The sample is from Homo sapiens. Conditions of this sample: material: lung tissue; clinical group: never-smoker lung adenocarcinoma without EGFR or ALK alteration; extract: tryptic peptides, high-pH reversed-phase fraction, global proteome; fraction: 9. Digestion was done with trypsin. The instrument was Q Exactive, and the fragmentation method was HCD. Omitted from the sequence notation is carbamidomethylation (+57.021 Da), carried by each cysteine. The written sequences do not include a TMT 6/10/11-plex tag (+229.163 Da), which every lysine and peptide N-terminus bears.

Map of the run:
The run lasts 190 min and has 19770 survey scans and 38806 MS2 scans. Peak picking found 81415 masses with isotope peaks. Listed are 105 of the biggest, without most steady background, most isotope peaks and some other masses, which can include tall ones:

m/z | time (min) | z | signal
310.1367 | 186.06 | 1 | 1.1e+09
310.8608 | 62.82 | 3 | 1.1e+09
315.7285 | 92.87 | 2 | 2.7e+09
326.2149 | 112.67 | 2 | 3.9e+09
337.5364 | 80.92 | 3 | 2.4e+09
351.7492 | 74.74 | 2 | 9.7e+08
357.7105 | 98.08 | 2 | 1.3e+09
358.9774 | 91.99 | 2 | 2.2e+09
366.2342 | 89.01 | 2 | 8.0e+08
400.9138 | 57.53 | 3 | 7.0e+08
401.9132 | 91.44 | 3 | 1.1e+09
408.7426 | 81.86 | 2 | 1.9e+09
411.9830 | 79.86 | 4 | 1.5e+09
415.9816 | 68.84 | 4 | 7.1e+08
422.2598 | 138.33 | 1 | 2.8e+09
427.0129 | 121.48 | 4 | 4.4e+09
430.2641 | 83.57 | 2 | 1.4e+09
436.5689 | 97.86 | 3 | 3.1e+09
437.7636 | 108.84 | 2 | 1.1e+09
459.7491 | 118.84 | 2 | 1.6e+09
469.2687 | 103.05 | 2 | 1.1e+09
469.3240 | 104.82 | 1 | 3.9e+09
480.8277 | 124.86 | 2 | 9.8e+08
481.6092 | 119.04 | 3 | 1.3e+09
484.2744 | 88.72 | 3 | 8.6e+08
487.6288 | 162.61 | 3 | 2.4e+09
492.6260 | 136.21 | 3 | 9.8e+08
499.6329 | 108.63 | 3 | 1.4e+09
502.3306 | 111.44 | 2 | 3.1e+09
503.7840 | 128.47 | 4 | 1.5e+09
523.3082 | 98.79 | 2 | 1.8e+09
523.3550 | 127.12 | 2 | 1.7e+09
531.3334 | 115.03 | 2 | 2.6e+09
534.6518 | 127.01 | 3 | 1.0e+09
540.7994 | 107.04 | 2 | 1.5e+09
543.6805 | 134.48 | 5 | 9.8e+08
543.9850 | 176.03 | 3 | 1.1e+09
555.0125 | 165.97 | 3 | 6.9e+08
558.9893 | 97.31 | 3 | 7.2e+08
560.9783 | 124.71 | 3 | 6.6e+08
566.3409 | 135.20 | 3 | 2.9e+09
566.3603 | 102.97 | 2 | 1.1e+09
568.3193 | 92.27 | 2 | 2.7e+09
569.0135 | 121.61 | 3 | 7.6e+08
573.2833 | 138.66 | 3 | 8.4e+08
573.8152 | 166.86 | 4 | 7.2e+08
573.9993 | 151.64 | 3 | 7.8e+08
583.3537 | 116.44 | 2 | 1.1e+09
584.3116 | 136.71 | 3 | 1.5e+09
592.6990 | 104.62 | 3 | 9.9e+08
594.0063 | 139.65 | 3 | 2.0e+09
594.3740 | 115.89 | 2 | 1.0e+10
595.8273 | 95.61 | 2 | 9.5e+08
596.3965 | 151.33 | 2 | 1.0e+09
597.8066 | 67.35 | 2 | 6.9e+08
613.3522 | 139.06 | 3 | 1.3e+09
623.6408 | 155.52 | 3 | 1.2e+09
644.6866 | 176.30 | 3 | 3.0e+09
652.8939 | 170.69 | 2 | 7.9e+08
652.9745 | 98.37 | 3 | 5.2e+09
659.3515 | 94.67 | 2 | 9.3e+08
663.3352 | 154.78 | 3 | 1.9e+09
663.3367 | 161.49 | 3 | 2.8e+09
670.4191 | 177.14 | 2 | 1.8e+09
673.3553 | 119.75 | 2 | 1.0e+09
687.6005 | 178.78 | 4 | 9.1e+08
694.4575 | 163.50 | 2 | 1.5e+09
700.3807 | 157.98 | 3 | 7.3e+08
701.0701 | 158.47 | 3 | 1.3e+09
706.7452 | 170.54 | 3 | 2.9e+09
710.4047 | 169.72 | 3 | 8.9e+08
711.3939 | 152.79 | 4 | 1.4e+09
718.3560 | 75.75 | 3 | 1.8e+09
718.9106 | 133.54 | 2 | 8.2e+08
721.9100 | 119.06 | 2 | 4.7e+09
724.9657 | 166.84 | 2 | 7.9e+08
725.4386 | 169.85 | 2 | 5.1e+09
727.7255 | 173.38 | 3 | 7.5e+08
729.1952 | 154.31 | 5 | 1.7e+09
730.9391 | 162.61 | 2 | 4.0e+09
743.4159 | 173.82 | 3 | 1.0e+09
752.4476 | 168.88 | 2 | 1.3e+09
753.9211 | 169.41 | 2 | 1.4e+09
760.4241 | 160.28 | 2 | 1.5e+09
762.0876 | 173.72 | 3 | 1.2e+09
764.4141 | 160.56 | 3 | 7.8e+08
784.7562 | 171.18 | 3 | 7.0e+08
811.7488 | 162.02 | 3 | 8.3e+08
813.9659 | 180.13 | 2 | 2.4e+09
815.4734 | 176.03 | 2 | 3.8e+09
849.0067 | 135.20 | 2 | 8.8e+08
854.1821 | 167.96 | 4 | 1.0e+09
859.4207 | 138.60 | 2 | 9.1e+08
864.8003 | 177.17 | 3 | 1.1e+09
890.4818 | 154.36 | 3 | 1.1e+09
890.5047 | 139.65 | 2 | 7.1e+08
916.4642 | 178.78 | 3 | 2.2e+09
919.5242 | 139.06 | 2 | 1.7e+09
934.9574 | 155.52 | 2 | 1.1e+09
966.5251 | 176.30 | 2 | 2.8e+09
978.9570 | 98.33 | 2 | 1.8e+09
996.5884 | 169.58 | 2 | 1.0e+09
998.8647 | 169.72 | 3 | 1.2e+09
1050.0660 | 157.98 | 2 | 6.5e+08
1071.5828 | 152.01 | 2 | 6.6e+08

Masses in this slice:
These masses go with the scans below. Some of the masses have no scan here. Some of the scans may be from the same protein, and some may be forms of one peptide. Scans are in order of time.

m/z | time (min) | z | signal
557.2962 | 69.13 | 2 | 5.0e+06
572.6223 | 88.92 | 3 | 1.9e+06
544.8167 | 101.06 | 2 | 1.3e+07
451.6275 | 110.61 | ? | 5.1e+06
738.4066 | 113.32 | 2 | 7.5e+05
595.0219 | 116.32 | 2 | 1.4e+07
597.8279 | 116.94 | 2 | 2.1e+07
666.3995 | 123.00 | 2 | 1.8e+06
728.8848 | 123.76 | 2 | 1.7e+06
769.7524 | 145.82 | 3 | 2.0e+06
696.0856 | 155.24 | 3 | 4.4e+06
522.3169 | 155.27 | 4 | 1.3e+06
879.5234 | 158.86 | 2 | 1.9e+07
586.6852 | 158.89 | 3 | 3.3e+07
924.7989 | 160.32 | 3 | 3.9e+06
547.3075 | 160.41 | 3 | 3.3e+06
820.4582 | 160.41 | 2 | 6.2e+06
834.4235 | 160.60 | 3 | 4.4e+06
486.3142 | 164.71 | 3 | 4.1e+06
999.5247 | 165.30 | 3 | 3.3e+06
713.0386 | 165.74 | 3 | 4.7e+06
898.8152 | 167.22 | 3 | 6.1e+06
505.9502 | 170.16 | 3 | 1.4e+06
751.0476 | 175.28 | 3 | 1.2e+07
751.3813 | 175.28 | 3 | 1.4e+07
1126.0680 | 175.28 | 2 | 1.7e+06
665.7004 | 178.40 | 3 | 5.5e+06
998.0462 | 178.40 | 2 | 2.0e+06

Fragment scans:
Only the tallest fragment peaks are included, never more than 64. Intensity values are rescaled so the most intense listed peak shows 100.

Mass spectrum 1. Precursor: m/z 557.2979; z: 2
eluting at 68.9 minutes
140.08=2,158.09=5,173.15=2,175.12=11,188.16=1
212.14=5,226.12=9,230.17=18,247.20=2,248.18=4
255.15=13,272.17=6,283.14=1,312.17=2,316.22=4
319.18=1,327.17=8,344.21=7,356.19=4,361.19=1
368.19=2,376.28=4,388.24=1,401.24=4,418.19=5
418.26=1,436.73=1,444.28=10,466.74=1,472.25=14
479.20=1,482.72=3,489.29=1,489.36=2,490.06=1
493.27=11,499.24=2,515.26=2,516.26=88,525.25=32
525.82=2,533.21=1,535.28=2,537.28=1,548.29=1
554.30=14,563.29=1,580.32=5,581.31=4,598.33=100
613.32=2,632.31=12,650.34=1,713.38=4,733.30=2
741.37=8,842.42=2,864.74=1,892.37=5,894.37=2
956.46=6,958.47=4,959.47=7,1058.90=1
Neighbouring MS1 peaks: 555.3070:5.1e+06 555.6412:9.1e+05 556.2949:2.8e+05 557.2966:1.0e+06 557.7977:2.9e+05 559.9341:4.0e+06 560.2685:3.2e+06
Peptide candidates:
1. NGDPQTPR 99%
Matched peaks: 158.09 [y1-NH3]; 175.12 [y1]; 226.12 [int(PQ)]; 230.17 [cleaved tag]; 255.15 [y2-NH3]; 272.17 [y2]; 316.22 [a1]; 327.17 [int(PQT)]; 344.21 [b1]; 356.19 [y3-NH3]; 401.24 [b2]; 499.24 [b3-NH3]; 516.26 [b3]; 548.29 [precursor-H2O²⁺]; 580.32 [y5-H2O]; 581.31 [y5-NH3]; 598.33 [y5]; 613.32 [b4]; 713.38 [a5]; 741.37 [b5]; 842.42 [b6]

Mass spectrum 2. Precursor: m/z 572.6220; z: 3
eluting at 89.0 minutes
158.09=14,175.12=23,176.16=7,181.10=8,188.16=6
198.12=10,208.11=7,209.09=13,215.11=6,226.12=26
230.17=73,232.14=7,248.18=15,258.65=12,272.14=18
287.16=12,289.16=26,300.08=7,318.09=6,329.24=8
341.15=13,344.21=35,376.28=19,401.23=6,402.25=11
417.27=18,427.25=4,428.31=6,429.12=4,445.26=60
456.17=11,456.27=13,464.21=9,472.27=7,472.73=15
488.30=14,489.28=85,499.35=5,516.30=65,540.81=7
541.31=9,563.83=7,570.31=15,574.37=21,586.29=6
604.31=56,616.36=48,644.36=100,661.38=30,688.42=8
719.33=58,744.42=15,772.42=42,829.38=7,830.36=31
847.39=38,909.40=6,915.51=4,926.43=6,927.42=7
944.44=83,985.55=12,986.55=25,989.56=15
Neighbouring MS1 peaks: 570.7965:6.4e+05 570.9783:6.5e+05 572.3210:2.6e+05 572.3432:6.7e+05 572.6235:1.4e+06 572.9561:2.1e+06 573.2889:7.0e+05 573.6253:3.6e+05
Peptide candidates:
1. NTAGAQPQDDSIGGR 99%
Matched peaks: 158.09 [y1-NH3]; 175.12 [y1]; 198.12 [int(QP-CO)]; 215.11 [y2-NH3]; 226.12 [int(QP)]; 230.17 [cleaved tag]; 232.14 [y2]; 272.14 [y3-NH3]; 289.16 [y3]; 300.08 [int(DDS-H2O)]; 318.09 [int(DDS)]; 341.15 [int(PQD)]; 344.21 [b1]; 402.25 [y4]; 417.27 [a2]; 427.25 [b2-H2O]; 445.26 [b2]; 456.17 [int(PQDD)]; 464.21 [y9-NH3²⁺]; 472.73 [y9²⁺]; 488.30 [a3]; 489.28 [y5]; 516.30 [b3]; 586.29 [y6-H2O]; 604.31 [y6]; 616.36 [a5]; 644.36 [b5]; 719.33 [y7]; 744.42 [a6]; 772.42 [b6]; 829.38 [y8-H2O]; 830.36 [y8-NH3]; 847.39 [y8]; 926.43 [y9-H2O]; 927.42 [y9-NH3]; 944.44 [y9]

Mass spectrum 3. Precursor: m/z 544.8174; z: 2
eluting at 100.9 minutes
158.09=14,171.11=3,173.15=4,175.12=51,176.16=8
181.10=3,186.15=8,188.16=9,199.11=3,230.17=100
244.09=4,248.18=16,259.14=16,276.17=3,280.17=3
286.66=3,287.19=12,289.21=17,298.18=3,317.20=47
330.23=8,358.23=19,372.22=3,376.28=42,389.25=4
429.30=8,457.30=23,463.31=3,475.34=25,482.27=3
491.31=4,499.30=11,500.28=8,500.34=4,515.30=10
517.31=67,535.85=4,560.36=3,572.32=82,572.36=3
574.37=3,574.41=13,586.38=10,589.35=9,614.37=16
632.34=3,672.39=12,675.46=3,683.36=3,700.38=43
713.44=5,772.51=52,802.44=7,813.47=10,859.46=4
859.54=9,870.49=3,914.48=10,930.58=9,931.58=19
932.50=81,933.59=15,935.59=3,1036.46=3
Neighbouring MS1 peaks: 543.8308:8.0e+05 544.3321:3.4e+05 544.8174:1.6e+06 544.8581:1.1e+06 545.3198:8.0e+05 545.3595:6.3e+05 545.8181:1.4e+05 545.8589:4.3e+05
Peptide candidates:
1. GAVDQLTR 99%
Matched peaks: 158.09 [y1-NH3]; 175.12 [y1]; 230.17 [cleaved tag]; 259.14 [y2-NH3]; 276.17 [y2]; 287.19 [b1]; 330.23 [a2]; 358.23 [b2]; 372.22 [y3-NH3]; 389.25 [y3]; 429.30 [a3]; 457.30 [b3]; 499.30 [y4-H2O]; 500.28 [y4-NH3]; 517.31 [y4]; 572.32 [b4]; 632.34 [y5]; 672.39 [a5]; 683.36 [b5-NH3]; 700.38 [b5]; 802.44 [y7]; 813.47 [b6]

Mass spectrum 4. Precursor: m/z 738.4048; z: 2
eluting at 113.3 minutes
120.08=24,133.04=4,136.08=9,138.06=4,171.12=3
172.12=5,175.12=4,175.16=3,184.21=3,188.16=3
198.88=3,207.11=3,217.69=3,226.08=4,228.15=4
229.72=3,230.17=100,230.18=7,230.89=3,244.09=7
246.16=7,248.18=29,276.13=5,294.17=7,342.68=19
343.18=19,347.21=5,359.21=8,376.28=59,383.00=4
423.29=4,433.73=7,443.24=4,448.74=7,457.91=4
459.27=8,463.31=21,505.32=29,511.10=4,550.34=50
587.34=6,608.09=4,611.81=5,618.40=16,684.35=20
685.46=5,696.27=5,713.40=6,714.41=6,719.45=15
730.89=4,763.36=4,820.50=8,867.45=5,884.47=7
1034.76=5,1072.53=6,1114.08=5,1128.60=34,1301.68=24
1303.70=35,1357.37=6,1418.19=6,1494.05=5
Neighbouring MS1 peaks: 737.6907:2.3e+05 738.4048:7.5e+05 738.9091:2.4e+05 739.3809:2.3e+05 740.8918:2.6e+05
Peptide candidates: no peptide assigned

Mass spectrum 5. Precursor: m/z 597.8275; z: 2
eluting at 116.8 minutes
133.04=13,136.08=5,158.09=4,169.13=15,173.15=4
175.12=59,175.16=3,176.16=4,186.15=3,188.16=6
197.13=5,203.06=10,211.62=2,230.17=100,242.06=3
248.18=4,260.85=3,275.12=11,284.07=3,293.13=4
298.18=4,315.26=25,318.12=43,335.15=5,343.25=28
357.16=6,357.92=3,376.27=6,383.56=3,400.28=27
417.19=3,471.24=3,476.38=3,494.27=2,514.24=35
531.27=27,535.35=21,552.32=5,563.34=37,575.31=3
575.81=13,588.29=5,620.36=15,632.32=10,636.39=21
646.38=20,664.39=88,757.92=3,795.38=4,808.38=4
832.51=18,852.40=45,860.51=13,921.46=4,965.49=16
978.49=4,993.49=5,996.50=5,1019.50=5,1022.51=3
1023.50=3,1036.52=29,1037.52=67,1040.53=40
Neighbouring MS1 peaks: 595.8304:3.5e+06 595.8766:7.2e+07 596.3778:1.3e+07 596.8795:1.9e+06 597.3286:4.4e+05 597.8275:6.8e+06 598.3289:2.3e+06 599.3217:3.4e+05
Peptide candidates:
1. LGYTPVCR 99%
Matched peaks: 133.04 [C(cam) immonium]; 136.08 [Y immonium]; 158.09 [y1-NH3]; 169.13 [int(PV-CO)]; 175.12 [y1]; 197.13 [int(PV)]; 230.17 [cleaved tag]; 298.18 [int(TPV)]; 315.26 [a1]; 318.12 [y2-NH3]; 335.15 [y2]; 343.25 [b1]; 357.16 [int(PVC)]; 400.28 [b2]; 417.19 [y3-NH3]; 514.24 [y4-NH3]; 531.27 [y4]; 535.35 [a3]; 563.34 [b3]; 632.32 [y5]; 636.39 [a4]; 646.38 [b4-H2O]; 664.39 [b4]; 795.38 [y6]; 832.51 [a6]; 852.40 [y7]; 860.51 [b6]

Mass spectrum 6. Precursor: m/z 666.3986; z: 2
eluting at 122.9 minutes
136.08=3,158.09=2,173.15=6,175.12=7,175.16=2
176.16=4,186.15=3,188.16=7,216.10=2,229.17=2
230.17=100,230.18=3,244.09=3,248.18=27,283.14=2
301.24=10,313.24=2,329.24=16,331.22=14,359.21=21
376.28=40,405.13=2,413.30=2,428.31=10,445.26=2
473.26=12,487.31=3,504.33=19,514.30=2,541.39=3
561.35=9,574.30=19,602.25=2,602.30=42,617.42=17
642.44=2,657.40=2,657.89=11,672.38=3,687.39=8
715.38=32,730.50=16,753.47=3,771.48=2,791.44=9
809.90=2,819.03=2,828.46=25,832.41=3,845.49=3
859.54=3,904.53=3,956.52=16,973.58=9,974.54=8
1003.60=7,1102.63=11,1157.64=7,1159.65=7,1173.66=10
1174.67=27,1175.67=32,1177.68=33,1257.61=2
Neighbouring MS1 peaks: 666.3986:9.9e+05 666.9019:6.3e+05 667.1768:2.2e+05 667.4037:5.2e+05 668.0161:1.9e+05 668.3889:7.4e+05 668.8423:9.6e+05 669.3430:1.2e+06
Peptide candidates:
1. ENELLQK 99%
Matched peaks: 216.10 [int(NE-CO)]; 230.17 [cleaved tag]; 244.09 [int(NE)]; 331.22 [a1]; 359.21 [b1]; 376.28 [y1]; 445.26 [a2]; 473.26 [b2]; 504.33 [y2]; 574.30 [a3]; 602.30 [b3]; 617.42 [y3]; 657.40 [precursor-H2O²⁺]; 657.89 [precursor-NH3²⁺]; 687.39 [a4]; 715.38 [b4]; 730.50 [y4]; 828.46 [b5]; 859.54 [y5]; 956.52 [b6]; 973.58 [y6]

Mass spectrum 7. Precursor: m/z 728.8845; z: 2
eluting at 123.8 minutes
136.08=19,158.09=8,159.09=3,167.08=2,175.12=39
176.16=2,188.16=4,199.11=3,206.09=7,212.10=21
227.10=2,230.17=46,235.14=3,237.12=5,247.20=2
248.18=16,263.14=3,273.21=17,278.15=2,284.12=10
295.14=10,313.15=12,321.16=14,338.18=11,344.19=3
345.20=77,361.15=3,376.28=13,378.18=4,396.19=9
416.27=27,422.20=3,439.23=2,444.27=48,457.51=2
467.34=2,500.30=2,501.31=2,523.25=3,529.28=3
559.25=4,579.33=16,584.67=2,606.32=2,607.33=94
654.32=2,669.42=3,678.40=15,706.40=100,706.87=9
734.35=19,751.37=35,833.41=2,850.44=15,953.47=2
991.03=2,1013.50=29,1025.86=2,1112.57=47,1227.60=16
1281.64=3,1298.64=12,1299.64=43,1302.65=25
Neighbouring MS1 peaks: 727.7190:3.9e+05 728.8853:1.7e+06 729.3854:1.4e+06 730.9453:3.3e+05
Peptide candidates:
1. DVYVPNTTYR 99%
Matched peaks: 136.08 [Y immonium]; 158.09 [y1-NH3]; 175.12 [y1]; 212.10 [int(PN)]; 230.17 [cleaved tag]; 235.14 [int(VY-CO)]; 263.14 [int(VY)]; 295.14 [int(PNT-H2O)]; 313.15 [int(PNT)]; 321.16 [y2-NH3]; 338.18 [y2]; 345.20 [b1]; 416.27 [a2]; 422.20 [y3-NH3]; 439.23 [y3]; 444.27 [b2]; 523.25 [y4-NH3]; 579.33 [a3]; 607.33 [b3]; 654.32 [y5]; 678.40 [a4]; 706.40 [b4]; 734.35 [y6-NH3]; 751.37 [y6]; 833.41 [y7-NH3]; 850.44 [y7]; 1013.50 [y8]; 1112.57 [y9]

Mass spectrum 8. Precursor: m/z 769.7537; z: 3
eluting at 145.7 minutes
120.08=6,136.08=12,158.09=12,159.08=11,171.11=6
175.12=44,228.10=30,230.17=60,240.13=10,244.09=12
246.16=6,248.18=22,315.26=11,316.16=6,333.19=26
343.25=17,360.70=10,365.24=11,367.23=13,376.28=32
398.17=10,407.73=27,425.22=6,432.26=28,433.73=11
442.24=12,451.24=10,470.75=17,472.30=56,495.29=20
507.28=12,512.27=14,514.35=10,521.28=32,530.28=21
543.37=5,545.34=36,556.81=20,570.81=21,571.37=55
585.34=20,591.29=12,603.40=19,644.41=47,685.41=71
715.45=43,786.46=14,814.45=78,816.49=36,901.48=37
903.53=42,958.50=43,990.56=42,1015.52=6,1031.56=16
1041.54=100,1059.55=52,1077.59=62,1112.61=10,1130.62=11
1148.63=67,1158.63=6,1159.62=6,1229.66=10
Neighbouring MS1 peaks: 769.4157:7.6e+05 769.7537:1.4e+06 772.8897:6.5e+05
Peptide candidates:
1. IEVNESGTVASSSTAVIVSAR isolated at M+1 99%
Matched peaks: 158.09 [y1-NH3]; 159.08 [int(GT)]; 171.11 [int(VA)]; 175.12 [y1]; 230.17 [cleaved tag]; 244.09 [int(NE)]; 246.16 [y2]; 315.26 [a1]; 316.16 [y3-NH3]; 333.19 [y3]; 343.25 [b1]; 432.26 [y4]; 472.30 [b2]; 543.37 [a3]; 545.34 [y5]; 571.37 [b3]; 644.41 [y6]; 685.41 [b4]; 715.45 [y7]; 786.46 [a5]; 814.45 [b5]; 816.49 [y8]; 901.48 [b6]; 903.53 [y9]; 958.50 [b7]; 990.56 [y10]; 1031.56 [a8]; 1041.54 [b8-H2O]; 1059.55 [b8]; 1077.59 [y11]; 1130.62 [y12-H2O]; 1148.63 [y12]; 1158.63 [b9]; 1159.62 [b9 isotope]; 1229.66 [b10]

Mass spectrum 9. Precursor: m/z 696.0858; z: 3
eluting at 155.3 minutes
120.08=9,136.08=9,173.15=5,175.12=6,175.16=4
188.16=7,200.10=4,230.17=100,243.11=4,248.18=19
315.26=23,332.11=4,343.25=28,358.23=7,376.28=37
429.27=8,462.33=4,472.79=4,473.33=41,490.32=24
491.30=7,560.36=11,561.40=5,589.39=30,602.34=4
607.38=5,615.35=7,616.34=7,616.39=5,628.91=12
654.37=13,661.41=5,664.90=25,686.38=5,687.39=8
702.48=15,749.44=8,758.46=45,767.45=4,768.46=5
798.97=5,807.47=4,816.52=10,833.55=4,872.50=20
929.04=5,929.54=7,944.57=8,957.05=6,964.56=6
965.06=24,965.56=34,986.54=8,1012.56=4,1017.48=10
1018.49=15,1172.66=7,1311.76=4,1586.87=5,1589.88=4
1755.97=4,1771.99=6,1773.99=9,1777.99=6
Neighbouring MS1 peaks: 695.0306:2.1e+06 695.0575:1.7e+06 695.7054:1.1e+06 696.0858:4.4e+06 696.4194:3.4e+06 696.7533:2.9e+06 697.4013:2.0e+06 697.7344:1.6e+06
Peptide candidates:
1. IFVLNQLRDPTSPK 99%
Matched peaks: 120.08 [F immonium]; 230.17 [cleaved tag]; 243.11 [int(NQ)]; 315.26 [a1]; 343.25 [b1]; 376.28 [y1]; 462.33 [a2]; 473.33 [y2]; 490.32 [b2]; 560.36 [y3]; 561.40 [a3]; 589.39 [b3]; 607.38 [b8²⁺]; 661.41 [y4]; 664.90 [b9²⁺]; 702.48 [b4]; 749.44 [y11²⁺]; 758.46 [y5]; 798.97 [y12²⁺]; 807.47 [b12²⁺]; 816.52 [b5]; 872.50 [y13²⁺]; 944.57 [b6]; 1012.56 [y7-NH3]; 1311.76 [b9-NH3]

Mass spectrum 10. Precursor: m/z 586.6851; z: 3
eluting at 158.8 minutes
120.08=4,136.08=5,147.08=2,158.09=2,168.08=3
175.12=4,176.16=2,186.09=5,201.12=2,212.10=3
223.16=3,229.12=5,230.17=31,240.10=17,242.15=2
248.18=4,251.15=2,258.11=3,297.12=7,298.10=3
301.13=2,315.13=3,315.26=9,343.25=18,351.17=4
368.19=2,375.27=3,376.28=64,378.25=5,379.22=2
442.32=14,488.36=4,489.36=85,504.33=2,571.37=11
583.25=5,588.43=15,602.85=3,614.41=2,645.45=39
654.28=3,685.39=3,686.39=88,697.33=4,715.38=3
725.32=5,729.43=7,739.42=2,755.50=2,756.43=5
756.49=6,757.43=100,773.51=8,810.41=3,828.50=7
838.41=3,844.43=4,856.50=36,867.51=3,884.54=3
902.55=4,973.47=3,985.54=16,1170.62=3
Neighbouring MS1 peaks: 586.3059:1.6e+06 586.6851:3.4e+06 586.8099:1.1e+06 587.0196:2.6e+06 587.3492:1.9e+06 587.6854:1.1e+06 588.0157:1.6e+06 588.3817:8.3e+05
Peptide candidates:
1. IVEDAVEQGVLK 99%
Matched peaks: 158.09 [int(QG-CO)]; 186.09 [int(QG)]; 201.12 [int(VE-CO)]; 229.12 [int(VE)]; 230.17 [cleaved tag]; 240.10 [int(EQ-H2O)]; 258.11 [int(EQ)]; 297.12 [int(EQG-H2O)]; 315.13 [int(EQG)]; 315.26 [a1]; 343.25 [b1]; 376.28 [y1]; 442.32 [b2]; 489.36 [y2]; 571.37 [b3]; 588.43 [y3]; 645.45 [y4]; 686.39 [b4]; 729.43 [a5]; 739.42 [b5-H2O]; 756.49 [y5-NH3]; 757.43 [b5]; 773.51 [y5]; 828.50 [a6]; 856.50 [b6]; 884.54 [y6-H2O]; 902.55 [y6]; 985.54 [b7]; 1170.62 [b9]

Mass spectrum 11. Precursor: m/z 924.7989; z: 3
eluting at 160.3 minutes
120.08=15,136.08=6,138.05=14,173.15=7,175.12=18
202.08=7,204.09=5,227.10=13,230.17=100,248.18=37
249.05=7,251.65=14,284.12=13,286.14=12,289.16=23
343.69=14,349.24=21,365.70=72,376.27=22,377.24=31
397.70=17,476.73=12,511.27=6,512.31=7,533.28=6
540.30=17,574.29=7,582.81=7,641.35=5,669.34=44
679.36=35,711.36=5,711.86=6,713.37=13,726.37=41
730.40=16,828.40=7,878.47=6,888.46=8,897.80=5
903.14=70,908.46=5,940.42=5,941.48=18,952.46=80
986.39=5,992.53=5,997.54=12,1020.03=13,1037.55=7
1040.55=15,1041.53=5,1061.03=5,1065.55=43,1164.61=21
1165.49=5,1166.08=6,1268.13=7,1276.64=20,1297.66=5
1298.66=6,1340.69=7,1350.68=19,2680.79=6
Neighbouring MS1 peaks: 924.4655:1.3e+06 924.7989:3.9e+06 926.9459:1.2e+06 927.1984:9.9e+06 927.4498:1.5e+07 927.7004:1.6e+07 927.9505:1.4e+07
Peptide candidates:
1. FYEGPELVADSNVVLDTTM(ox)RGGR isolated at M+1 95%
Matched peaks: 120.08 [F immonium]; 136.08 [Y immonium]; 175.12 [y1]; 230.17 [cleaved tag]; 284.12 [int(EGP)]; 286.14 [int(VAD)]; 289.16 [y3]; 349.24 [a1]; 365.70 [y7-CH4SO²⁺]; 377.24 [b1]; 397.70 [y7²⁺]; 512.31 [a2]; 540.30 [b2]; 641.35 [a3]; 669.34 [b3]; 679.36 [y13-CH4SO²⁺]; 711.36 [y13²⁺]; 711.86 [y13²⁺ isotope]; 726.37 [b4]; 730.40 [y7-CH4SO]; 903.14 [precursor-CH4SO³⁺]; 952.46 [b6]; 1037.55 [a7]; 1065.55 [b7]; 1164.61 [b8]; 1350.68 [b10]

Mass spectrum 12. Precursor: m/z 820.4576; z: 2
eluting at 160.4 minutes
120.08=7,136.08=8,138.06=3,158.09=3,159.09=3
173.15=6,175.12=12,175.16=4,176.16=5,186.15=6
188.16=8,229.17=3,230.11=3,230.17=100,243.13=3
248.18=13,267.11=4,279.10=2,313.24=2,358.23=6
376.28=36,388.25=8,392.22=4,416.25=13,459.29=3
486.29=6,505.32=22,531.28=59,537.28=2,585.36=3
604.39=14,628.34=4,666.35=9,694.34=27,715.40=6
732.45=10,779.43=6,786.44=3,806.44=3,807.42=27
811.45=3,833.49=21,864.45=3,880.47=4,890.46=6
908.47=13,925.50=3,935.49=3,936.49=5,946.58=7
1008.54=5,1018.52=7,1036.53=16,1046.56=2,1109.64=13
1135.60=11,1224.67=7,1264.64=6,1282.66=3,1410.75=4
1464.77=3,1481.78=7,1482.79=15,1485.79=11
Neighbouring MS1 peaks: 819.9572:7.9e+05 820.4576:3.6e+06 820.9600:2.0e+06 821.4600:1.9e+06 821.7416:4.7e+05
Peptide candidates:
1. WDYLTQVEK 99%
Matched peaks: 136.08 [Y immonium]; 159.09 [W immonium]; 230.11 [int(TQ)]; 230.17 [cleaved tag]; 279.10 [int(DY)]; 376.28 [y1]; 388.25 [a1]; 416.25 [b1]; 505.32 [y2]; 531.28 [b2]; 604.39 [y3]; 666.35 [a3]; 694.34 [b3]; 732.45 [y4]; 779.43 [a4]; 807.42 [b4]; 811.45 [precursor-H2O²⁺]; 833.49 [y5]; 880.47 [a5]; 890.46 [b5-H2O]; 908.47 [b5]; 946.58 [y6]; 1008.54 [a6]; 1018.52 [b6-H2O]; 1036.53 [b6]; 1109.64 [y7]; 1135.60 [b7]; 1224.67 [y8]; 1264.64 [b8]

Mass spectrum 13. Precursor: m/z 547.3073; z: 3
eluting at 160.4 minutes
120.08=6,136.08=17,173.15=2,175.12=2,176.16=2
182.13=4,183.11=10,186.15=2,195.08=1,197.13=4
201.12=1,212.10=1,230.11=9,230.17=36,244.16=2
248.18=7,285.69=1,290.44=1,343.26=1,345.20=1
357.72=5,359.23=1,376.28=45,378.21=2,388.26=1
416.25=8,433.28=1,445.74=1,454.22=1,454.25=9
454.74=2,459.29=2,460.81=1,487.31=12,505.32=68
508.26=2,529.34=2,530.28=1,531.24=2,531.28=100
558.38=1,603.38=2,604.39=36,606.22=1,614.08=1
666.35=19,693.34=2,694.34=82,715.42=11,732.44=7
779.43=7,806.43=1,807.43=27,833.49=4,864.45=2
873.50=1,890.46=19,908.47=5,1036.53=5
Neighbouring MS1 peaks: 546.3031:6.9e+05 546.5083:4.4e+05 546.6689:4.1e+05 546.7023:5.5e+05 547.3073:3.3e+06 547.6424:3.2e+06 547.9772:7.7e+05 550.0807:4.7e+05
The same neutral mass as scan 12, in a different charge state and at about the same time. The peaks in common include that scan's b4, b5, b6, y1, y2, y3, y4 and y5.
Peptide candidates:
1. WDYLTQVEK 99%
Matched peaks: 136.08 [Y immonium]; 212.10 [int(TQ-H2O)]; 230.11 [int(TQ)]; 230.17 [cleaved tag]; 244.16 [y2-H2O²⁺]; 357.72 [y4-H2O²⁺]; 376.28 [y1]; 388.26 [a1]; 416.25 [b1]; 487.31 [y2-H2O]; 505.32 [y2]; 531.28 [b2]; 604.39 [y3]; 666.35 [a3]; 694.34 [b3]; 715.42 [y4-NH3]; 732.44 [y4]; 779.43 [a4]; 807.43 [b4]; 833.49 [y5]; 890.46 [b5-H2O]; 908.47 [b5]; 1036.53 [b6]

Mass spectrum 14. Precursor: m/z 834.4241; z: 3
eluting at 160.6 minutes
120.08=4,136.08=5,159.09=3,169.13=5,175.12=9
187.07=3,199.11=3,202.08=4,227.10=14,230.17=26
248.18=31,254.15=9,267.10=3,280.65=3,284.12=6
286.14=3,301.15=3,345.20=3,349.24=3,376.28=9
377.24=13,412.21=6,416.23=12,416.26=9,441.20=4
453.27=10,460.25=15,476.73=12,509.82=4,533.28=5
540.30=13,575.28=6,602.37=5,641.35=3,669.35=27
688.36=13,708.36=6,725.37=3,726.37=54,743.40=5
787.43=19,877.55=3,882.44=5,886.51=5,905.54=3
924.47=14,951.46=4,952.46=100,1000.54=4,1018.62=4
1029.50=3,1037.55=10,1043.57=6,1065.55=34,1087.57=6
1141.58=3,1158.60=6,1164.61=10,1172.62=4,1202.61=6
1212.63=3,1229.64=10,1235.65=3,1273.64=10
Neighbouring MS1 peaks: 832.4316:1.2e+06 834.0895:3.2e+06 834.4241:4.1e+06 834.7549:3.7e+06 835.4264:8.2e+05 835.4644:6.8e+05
Peptide candidates:
1. FYEGPELVADSNVVLDTTM(ox)R 90%
Matched peaks: 120.08 [F immonium]; 136.08 [Y immonium]; 175.12 [y1]; 187.07 [int(EG)]; 199.11 [int(PE-CO)]; 202.08 [int(SN)]; 227.10 [int(PE)]; 230.17 [cleaved tag]; 284.12 [int(EGP)]; 286.14 [int(VAD)]; 301.15 [int(SNV)]; 349.24 [a1]; 377.24 [b1]; 460.25 [y4-CH4SO]; 540.30 [b2]; 575.28 [y5-CH4SO]; 641.35 [a3]; 669.35 [b3]; 688.36 [y6-CH4SO]; 708.36 [b4-H2O]; 726.37 [b4]; 787.43 [y7-CH4SO]; 924.47 [a6]; 952.46 [b6]; 1000.54 [y9-CH4SO]; 1037.55 [a7]; 1065.55 [b7]; 1087.57 [y10-CH4SO]; 1164.61 [b8]; 1202.61 [y11-CH4SO]; 1235.65 [b9]; 1273.64 [y12-CH4SO]

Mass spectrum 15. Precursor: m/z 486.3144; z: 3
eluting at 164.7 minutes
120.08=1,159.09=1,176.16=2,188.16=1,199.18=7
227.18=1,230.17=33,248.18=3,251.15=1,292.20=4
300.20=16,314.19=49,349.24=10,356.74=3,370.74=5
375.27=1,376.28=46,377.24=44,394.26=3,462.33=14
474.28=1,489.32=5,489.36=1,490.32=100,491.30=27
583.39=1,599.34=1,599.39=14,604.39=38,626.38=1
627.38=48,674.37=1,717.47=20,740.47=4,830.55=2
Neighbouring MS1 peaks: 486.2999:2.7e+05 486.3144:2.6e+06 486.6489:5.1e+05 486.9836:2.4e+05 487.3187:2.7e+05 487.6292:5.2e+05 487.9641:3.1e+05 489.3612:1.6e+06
Peptide candidates:
1. FLHLLLDK 99%
Matched peaks: 120.08 [F immonium]; 199.18 [int(LL-CO)]; 227.18 [int(LL)]; 230.17 [cleaved tag]; 251.15 [int(LH)]; 314.19 [b3²⁺]; 349.24 [a1]; 370.74 [b4²⁺]; 376.28 [y1]; 377.24 [b1]; 462.33 [a2]; 474.28 [y2-NH3]; 490.32 [b2]; 491.30 [y2]; 599.39 [a3]; 604.39 [y3]; 627.38 [b3]; 717.47 [y4]; 740.47 [b4]; 830.55 [y5]

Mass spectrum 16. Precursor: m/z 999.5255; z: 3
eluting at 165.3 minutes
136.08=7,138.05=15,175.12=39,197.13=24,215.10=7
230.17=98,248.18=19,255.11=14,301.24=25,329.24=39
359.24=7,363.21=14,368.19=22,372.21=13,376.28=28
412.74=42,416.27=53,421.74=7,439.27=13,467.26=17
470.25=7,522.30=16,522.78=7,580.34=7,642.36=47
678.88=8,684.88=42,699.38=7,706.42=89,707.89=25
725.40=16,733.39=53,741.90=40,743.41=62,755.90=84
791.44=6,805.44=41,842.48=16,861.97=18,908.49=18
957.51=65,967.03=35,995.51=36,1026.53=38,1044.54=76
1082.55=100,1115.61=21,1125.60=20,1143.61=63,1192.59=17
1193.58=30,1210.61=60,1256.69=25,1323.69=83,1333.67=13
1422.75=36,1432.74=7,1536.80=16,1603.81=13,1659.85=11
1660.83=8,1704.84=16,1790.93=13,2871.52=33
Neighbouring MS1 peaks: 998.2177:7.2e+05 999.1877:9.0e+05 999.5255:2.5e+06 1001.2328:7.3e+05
Peptide candidates:
1. VSPETVDSVIM(ox)GNVLQSSSDAIYLAR 90%
Matched peaks: 136.08 [Y immonium]; 175.12 [y1]; 215.10 [int(VD)]; 230.17 [cleaved tag]; 301.24 [a1]; 329.24 [b1]; 359.24 [y3]; 416.27 [b2]; 522.30 [y4]; 642.36 [b4]; 706.42 [y6]; 725.40 [b5-H2O]; 743.41 [b5]; 842.48 [b6]; 908.49 [y8]; 957.51 [b7]; 995.51 [y9]; 1026.53 [b8-H2O]; 1044.54 [b8]; 1082.55 [y10]; 1115.61 [a9]; 1125.60 [b9-H2O]; 1143.61 [b9]; 1192.59 [y11-H2O]; 1193.58 [y11-NH3]; 1210.61 [y11]; 1256.69 [b10]; 1323.69 [y12]; 1422.75 [y13]; 1536.80 [y14]

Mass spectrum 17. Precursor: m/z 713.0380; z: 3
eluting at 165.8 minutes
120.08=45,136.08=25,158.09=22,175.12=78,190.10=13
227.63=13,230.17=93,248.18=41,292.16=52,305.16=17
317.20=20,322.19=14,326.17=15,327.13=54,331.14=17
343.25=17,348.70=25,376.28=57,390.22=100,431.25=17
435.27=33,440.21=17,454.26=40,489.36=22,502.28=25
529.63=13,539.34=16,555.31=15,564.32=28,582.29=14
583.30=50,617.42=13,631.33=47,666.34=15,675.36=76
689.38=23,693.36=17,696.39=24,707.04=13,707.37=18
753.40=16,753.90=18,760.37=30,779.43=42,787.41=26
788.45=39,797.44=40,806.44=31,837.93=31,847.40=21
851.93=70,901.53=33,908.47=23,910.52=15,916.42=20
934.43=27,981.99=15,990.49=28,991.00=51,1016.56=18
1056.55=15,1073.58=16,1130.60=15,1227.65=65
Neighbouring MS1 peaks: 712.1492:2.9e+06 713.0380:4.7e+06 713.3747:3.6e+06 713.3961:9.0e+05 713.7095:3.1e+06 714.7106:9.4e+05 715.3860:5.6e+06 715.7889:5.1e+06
Peptide candidates:
1. SNAEESSLQRLEELFR 99%
Matched peaks: 120.08 [F immonium]; 158.09 [y1-NH3]; 175.12 [y1]; 230.17 [cleaved tag]; 305.16 [y2-NH3]; 317.20 [b1]; 322.19 [y2]; 431.25 [b2]; 435.27 [y3]; 502.28 [b3]; 564.32 [y4]; 631.33 [b4]; 666.34 [b10²⁺]; 689.38 [y11²⁺]; 693.36 [y5]; 707.04 [precursor-H2O³⁺]; 707.37 [precursor-NH3³⁺]; 753.90 [y12²⁺]; 760.37 [b5]; 787.41 [b12²⁺]; 806.44 [y6]; 847.40 [b6]; 851.93 [b13²⁺]; 908.47 [b14²⁺]; 916.42 [b7-H2O]; 934.43 [b7]; 1073.58 [y8-NH3]

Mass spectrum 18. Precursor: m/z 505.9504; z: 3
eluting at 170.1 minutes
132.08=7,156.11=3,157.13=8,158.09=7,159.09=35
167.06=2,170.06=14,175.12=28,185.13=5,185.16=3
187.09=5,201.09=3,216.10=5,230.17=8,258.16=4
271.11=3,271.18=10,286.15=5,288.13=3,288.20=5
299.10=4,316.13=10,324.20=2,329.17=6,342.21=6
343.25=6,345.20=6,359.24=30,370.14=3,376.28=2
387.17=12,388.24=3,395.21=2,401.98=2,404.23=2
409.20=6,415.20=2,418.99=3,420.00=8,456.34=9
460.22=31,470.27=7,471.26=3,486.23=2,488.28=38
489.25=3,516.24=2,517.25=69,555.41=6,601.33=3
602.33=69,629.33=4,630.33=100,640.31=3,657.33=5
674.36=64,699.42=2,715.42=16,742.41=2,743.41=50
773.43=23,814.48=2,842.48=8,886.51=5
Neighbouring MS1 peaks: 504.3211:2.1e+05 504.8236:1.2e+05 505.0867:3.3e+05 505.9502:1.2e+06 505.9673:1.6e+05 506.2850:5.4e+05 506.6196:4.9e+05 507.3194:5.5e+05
Peptide candidates:
1. DDGLLVWEAIR 99%
Matched peaks: 157.13 [int(AI-CO)]; 158.09 [y1-NH3]; 159.09 [W immonium]; 175.12 [y1]; 185.13 [int(AI)]; 201.09 [int(EA)]; 230.17 [cleaved tag]; 258.16 [int(VW-CO)]; 271.18 [y2-NH3]; 286.15 [int(VW)]; 288.13 [int(WE-CO)]; 288.20 [y2]; 316.13 [int(WE)]; 329.17 [y5-NH3²⁺]; 342.21 [y3-NH3]; 345.20 [b1]; 359.24 [y3]; 387.17 [int(WEA)]; 415.20 [int(VWE)]; 460.22 [b2]; 470.27 [y4-H2O]; 471.26 [y4-NH3]; 486.23 [int(VWEA)]; 488.28 [y4]; 489.25 [a3]; 517.25 [b3]; 602.33 [a4]; 630.33 [b4]; 657.33 [y5-NH3]; 674.36 [y5]; 715.42 [a5]; 743.41 [b5]; 773.43 [y6]; 814.48 [a6]; 842.48 [b6]; 886.51 [y7]

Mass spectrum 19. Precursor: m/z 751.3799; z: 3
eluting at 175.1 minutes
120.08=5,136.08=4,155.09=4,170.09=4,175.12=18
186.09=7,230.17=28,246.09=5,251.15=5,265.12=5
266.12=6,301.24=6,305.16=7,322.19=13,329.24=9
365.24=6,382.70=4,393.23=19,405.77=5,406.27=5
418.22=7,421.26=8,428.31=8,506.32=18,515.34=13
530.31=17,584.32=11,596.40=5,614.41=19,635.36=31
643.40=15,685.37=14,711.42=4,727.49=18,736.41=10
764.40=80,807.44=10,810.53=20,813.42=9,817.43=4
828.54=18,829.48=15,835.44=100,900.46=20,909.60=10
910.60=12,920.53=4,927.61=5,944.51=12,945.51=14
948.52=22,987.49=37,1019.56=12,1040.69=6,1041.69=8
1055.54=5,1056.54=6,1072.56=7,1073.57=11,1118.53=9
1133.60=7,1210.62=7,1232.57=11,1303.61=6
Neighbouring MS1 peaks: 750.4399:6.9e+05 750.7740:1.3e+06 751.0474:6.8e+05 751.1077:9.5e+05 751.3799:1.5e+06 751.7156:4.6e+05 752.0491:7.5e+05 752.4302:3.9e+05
Peptide candidates:
1. YIEEALANMSSQTYVFR isolated at M+1 99%
Matched peaks: 120.08 [F immonium]; 136.08 [Y immonium]; 175.12 [y1]; 186.09 [int(AN)]; 230.17 [cleaved tag]; 246.09 [int(NM)]; 265.12 [int(TY)]; 305.16 [y2-NH3]; 322.19 [y2]; 365.24 [a1]; 393.23 [b1]; 421.26 [y3]; 506.32 [b2]; 584.32 [y4]; 635.36 [b3]; 685.37 [y5]; 736.41 [a4]; 764.40 [b4]; 807.44 [a5]; 813.42 [y6]; 817.43 [b5-H2O]; 835.44 [b5]; 900.46 [y7]; 920.53 [a6]; 948.52 [b6]; 987.49 [y8]; 1019.56 [b7]; 1118.53 [y9]; 1133.60 [b8]; 1232.57 [y10]; 1303.61 [y11]

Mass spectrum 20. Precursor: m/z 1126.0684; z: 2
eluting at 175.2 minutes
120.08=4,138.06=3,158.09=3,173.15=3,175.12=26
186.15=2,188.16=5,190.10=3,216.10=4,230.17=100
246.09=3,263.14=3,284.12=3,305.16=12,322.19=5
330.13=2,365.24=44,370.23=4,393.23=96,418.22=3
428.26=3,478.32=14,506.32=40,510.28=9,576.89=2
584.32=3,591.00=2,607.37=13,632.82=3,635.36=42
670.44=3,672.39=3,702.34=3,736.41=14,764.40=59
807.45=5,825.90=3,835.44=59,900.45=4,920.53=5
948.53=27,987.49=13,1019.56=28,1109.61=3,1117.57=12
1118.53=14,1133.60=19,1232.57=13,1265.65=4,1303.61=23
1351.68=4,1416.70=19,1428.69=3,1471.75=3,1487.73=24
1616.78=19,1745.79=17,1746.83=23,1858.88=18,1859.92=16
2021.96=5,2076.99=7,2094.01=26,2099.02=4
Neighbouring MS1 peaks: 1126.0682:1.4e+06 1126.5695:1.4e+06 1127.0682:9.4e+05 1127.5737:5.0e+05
Peptide candidates:
1. YIEEALANMSSQTYVFR 99%
Matched peaks: 120.08 [F immonium]; 158.09 [y1-NH3]; 175.12 [y1]; 216.10 [int(SQ)]; 230.17 [cleaved tag]; 246.09 [int(NM)]; 263.14 [int(YV)]; 305.16 [y2-NH3]; 322.19 [y2]; 330.13 [int(EEA)]; 365.24 [a1]; 393.23 [b1]; 478.32 [a2]; 506.32 [b2]; 584.32 [y4]; 607.37 [a3]; 635.36 [b3]; 736.41 [a4]; 764.40 [b4]; 807.45 [a5]; 835.44 [b5]; 900.45 [y7]; 920.53 [a6]; 948.53 [b6]; 987.49 [y8]; 1019.56 [b7]; 1118.53 [y9]; 1133.60 [b8]; 1232.57 [y10]; 1303.61 [y11]; 1351.68 [b10]; 1416.70 [y12]; 1487.73 [y13]; 1616.78 [y14]

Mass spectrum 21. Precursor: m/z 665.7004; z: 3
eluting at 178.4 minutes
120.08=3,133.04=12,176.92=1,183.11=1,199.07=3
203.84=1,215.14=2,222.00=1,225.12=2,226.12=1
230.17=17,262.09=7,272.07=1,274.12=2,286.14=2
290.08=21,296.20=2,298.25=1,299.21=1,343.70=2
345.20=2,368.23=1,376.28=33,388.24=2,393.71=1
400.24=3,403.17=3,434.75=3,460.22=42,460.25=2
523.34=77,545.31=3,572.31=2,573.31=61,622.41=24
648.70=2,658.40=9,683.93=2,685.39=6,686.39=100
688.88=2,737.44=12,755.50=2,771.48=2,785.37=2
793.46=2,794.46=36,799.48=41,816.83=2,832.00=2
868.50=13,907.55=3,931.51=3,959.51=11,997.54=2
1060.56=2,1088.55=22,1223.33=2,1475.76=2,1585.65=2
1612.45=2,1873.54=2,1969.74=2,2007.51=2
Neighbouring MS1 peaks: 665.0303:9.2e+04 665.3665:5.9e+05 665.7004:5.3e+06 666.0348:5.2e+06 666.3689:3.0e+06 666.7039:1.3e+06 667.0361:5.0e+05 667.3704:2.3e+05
Peptide candidates:
1. DDIIICEIGDVFK 99%
Matched peaks: 120.08 [F immonium]; 133.04 [C(cam) immonium]; 230.17 [cleaved tag]; 262.09 [int(CE-CO)]; 272.07 [int(CE-H2O)]; 274.12 [int(IC)]; 286.14 [int(IGD)]; 290.08 [int(CE)]; 345.20 [b1]; 376.28 [y1]; 403.17 [int(ICE)]; 460.22 [b2]; 523.34 [y2]; 545.31 [a3]; 573.31 [b3]; 622.41 [y3]; 658.40 [a4]; 686.39 [b4]; 737.44 [y4]; 771.48 [a5]; 794.46 [y5]; 799.48 [b5]; 907.55 [y6]; 931.51 [a6]; 959.51 [b6]; 1060.56 [a7]; 1088.55 [b7]

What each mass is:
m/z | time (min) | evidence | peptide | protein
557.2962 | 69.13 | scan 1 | NGDPQTPR | DGLUCY
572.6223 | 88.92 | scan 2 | NTAGAQPQDDSIGGR | TRIP12
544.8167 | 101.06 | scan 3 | GAVDQLTR | SERPINE1
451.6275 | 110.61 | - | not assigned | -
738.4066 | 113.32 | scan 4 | not assigned | -
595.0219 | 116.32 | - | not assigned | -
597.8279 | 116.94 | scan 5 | LGYTPVCR | PAFAH1B3
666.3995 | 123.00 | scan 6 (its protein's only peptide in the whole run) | ENELLQK | CCDC88A (rests on one peptide)
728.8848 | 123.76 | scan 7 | DVYVPNTTYR | DOCK7
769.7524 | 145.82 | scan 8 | IEVNESGTVASSSTAVIVSAR isolated at M+1 | SERPINE1
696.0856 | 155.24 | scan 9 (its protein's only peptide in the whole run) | IFVLNQLRDPTSPK | EIF2AK4 (rests on one peptide)
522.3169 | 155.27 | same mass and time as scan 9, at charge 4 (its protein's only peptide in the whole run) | IFVLNQLRDPTSPK | EIF2AK4 (rests on one peptide)
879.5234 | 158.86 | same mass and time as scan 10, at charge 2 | IVEDAVEQGVLK | DGLUCY
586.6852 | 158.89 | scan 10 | IVEDAVEQGVLK | DGLUCY
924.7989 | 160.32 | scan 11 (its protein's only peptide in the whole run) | FYEGPELVADSNVVLDTTM(ox)RGGR isolated at M+1 | COMP (rests on one peptide)
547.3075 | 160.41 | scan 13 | WDYLTQVEK | CACYBP
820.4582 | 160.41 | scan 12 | WDYLTQVEK | CACYBP
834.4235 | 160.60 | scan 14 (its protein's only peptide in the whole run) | FYEGPELVADSNVVLDTTM(ox)R | COMP (rests on one peptide)
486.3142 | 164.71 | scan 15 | FLHLLLDK | DOCK7
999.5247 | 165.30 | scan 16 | VSPETVDSVIM(ox)GNVLQSSSDAIYLAR | ACAA2
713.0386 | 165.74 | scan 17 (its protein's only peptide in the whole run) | SNAEESSLQRLEELFR | DCUN1D3 (rests on one peptide)
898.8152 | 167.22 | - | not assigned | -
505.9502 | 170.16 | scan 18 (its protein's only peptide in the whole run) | DDGLLVWEAIR | ALOX5 (rests on one peptide)
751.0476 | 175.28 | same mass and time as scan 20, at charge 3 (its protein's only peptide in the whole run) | YIEEALANMSSQTYVFR | IFIT1 (rests on one peptide)
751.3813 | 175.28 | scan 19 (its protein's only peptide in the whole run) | YIEEALANMSSQTYVFR isolated at M+1 | IFIT1 (rests on one peptide)
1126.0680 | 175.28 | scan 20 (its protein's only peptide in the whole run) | YIEEALANMSSQTYVFR | IFIT1 (rests on one peptide)
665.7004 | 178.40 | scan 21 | DDIIICEIGDVFK | SAMM50
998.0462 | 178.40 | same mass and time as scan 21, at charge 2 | DDIIICEIGDVFK | SAMM50

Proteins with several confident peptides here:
- Scans 1 and 10: 2 peptides of D-glutamate cyclase, mitochondrial (DGLUCY, Q7Z3D6). These scans cover residues 386-397 and 420-427 of its 616 residues.
- Scans 3 and 8: 2 peptides of Plasminogen activator inhibitor 1 (SERPINE1, P05121). These scans cover residues 178-185 and 349-369 of its 402 residues.
- Scans 7 and 15: 2 peptides of Dedicator of cytokinesis protein 7 (DOCK7, Q96N67). These scans cover residues 552-561 and 788-795 of its 2140 residues.
- Scans 11 and 14: 2 peptides of Cartilage oligomeric matrix protein (COMP, P49747). These scans cover residues 699-721 of its 757 residues.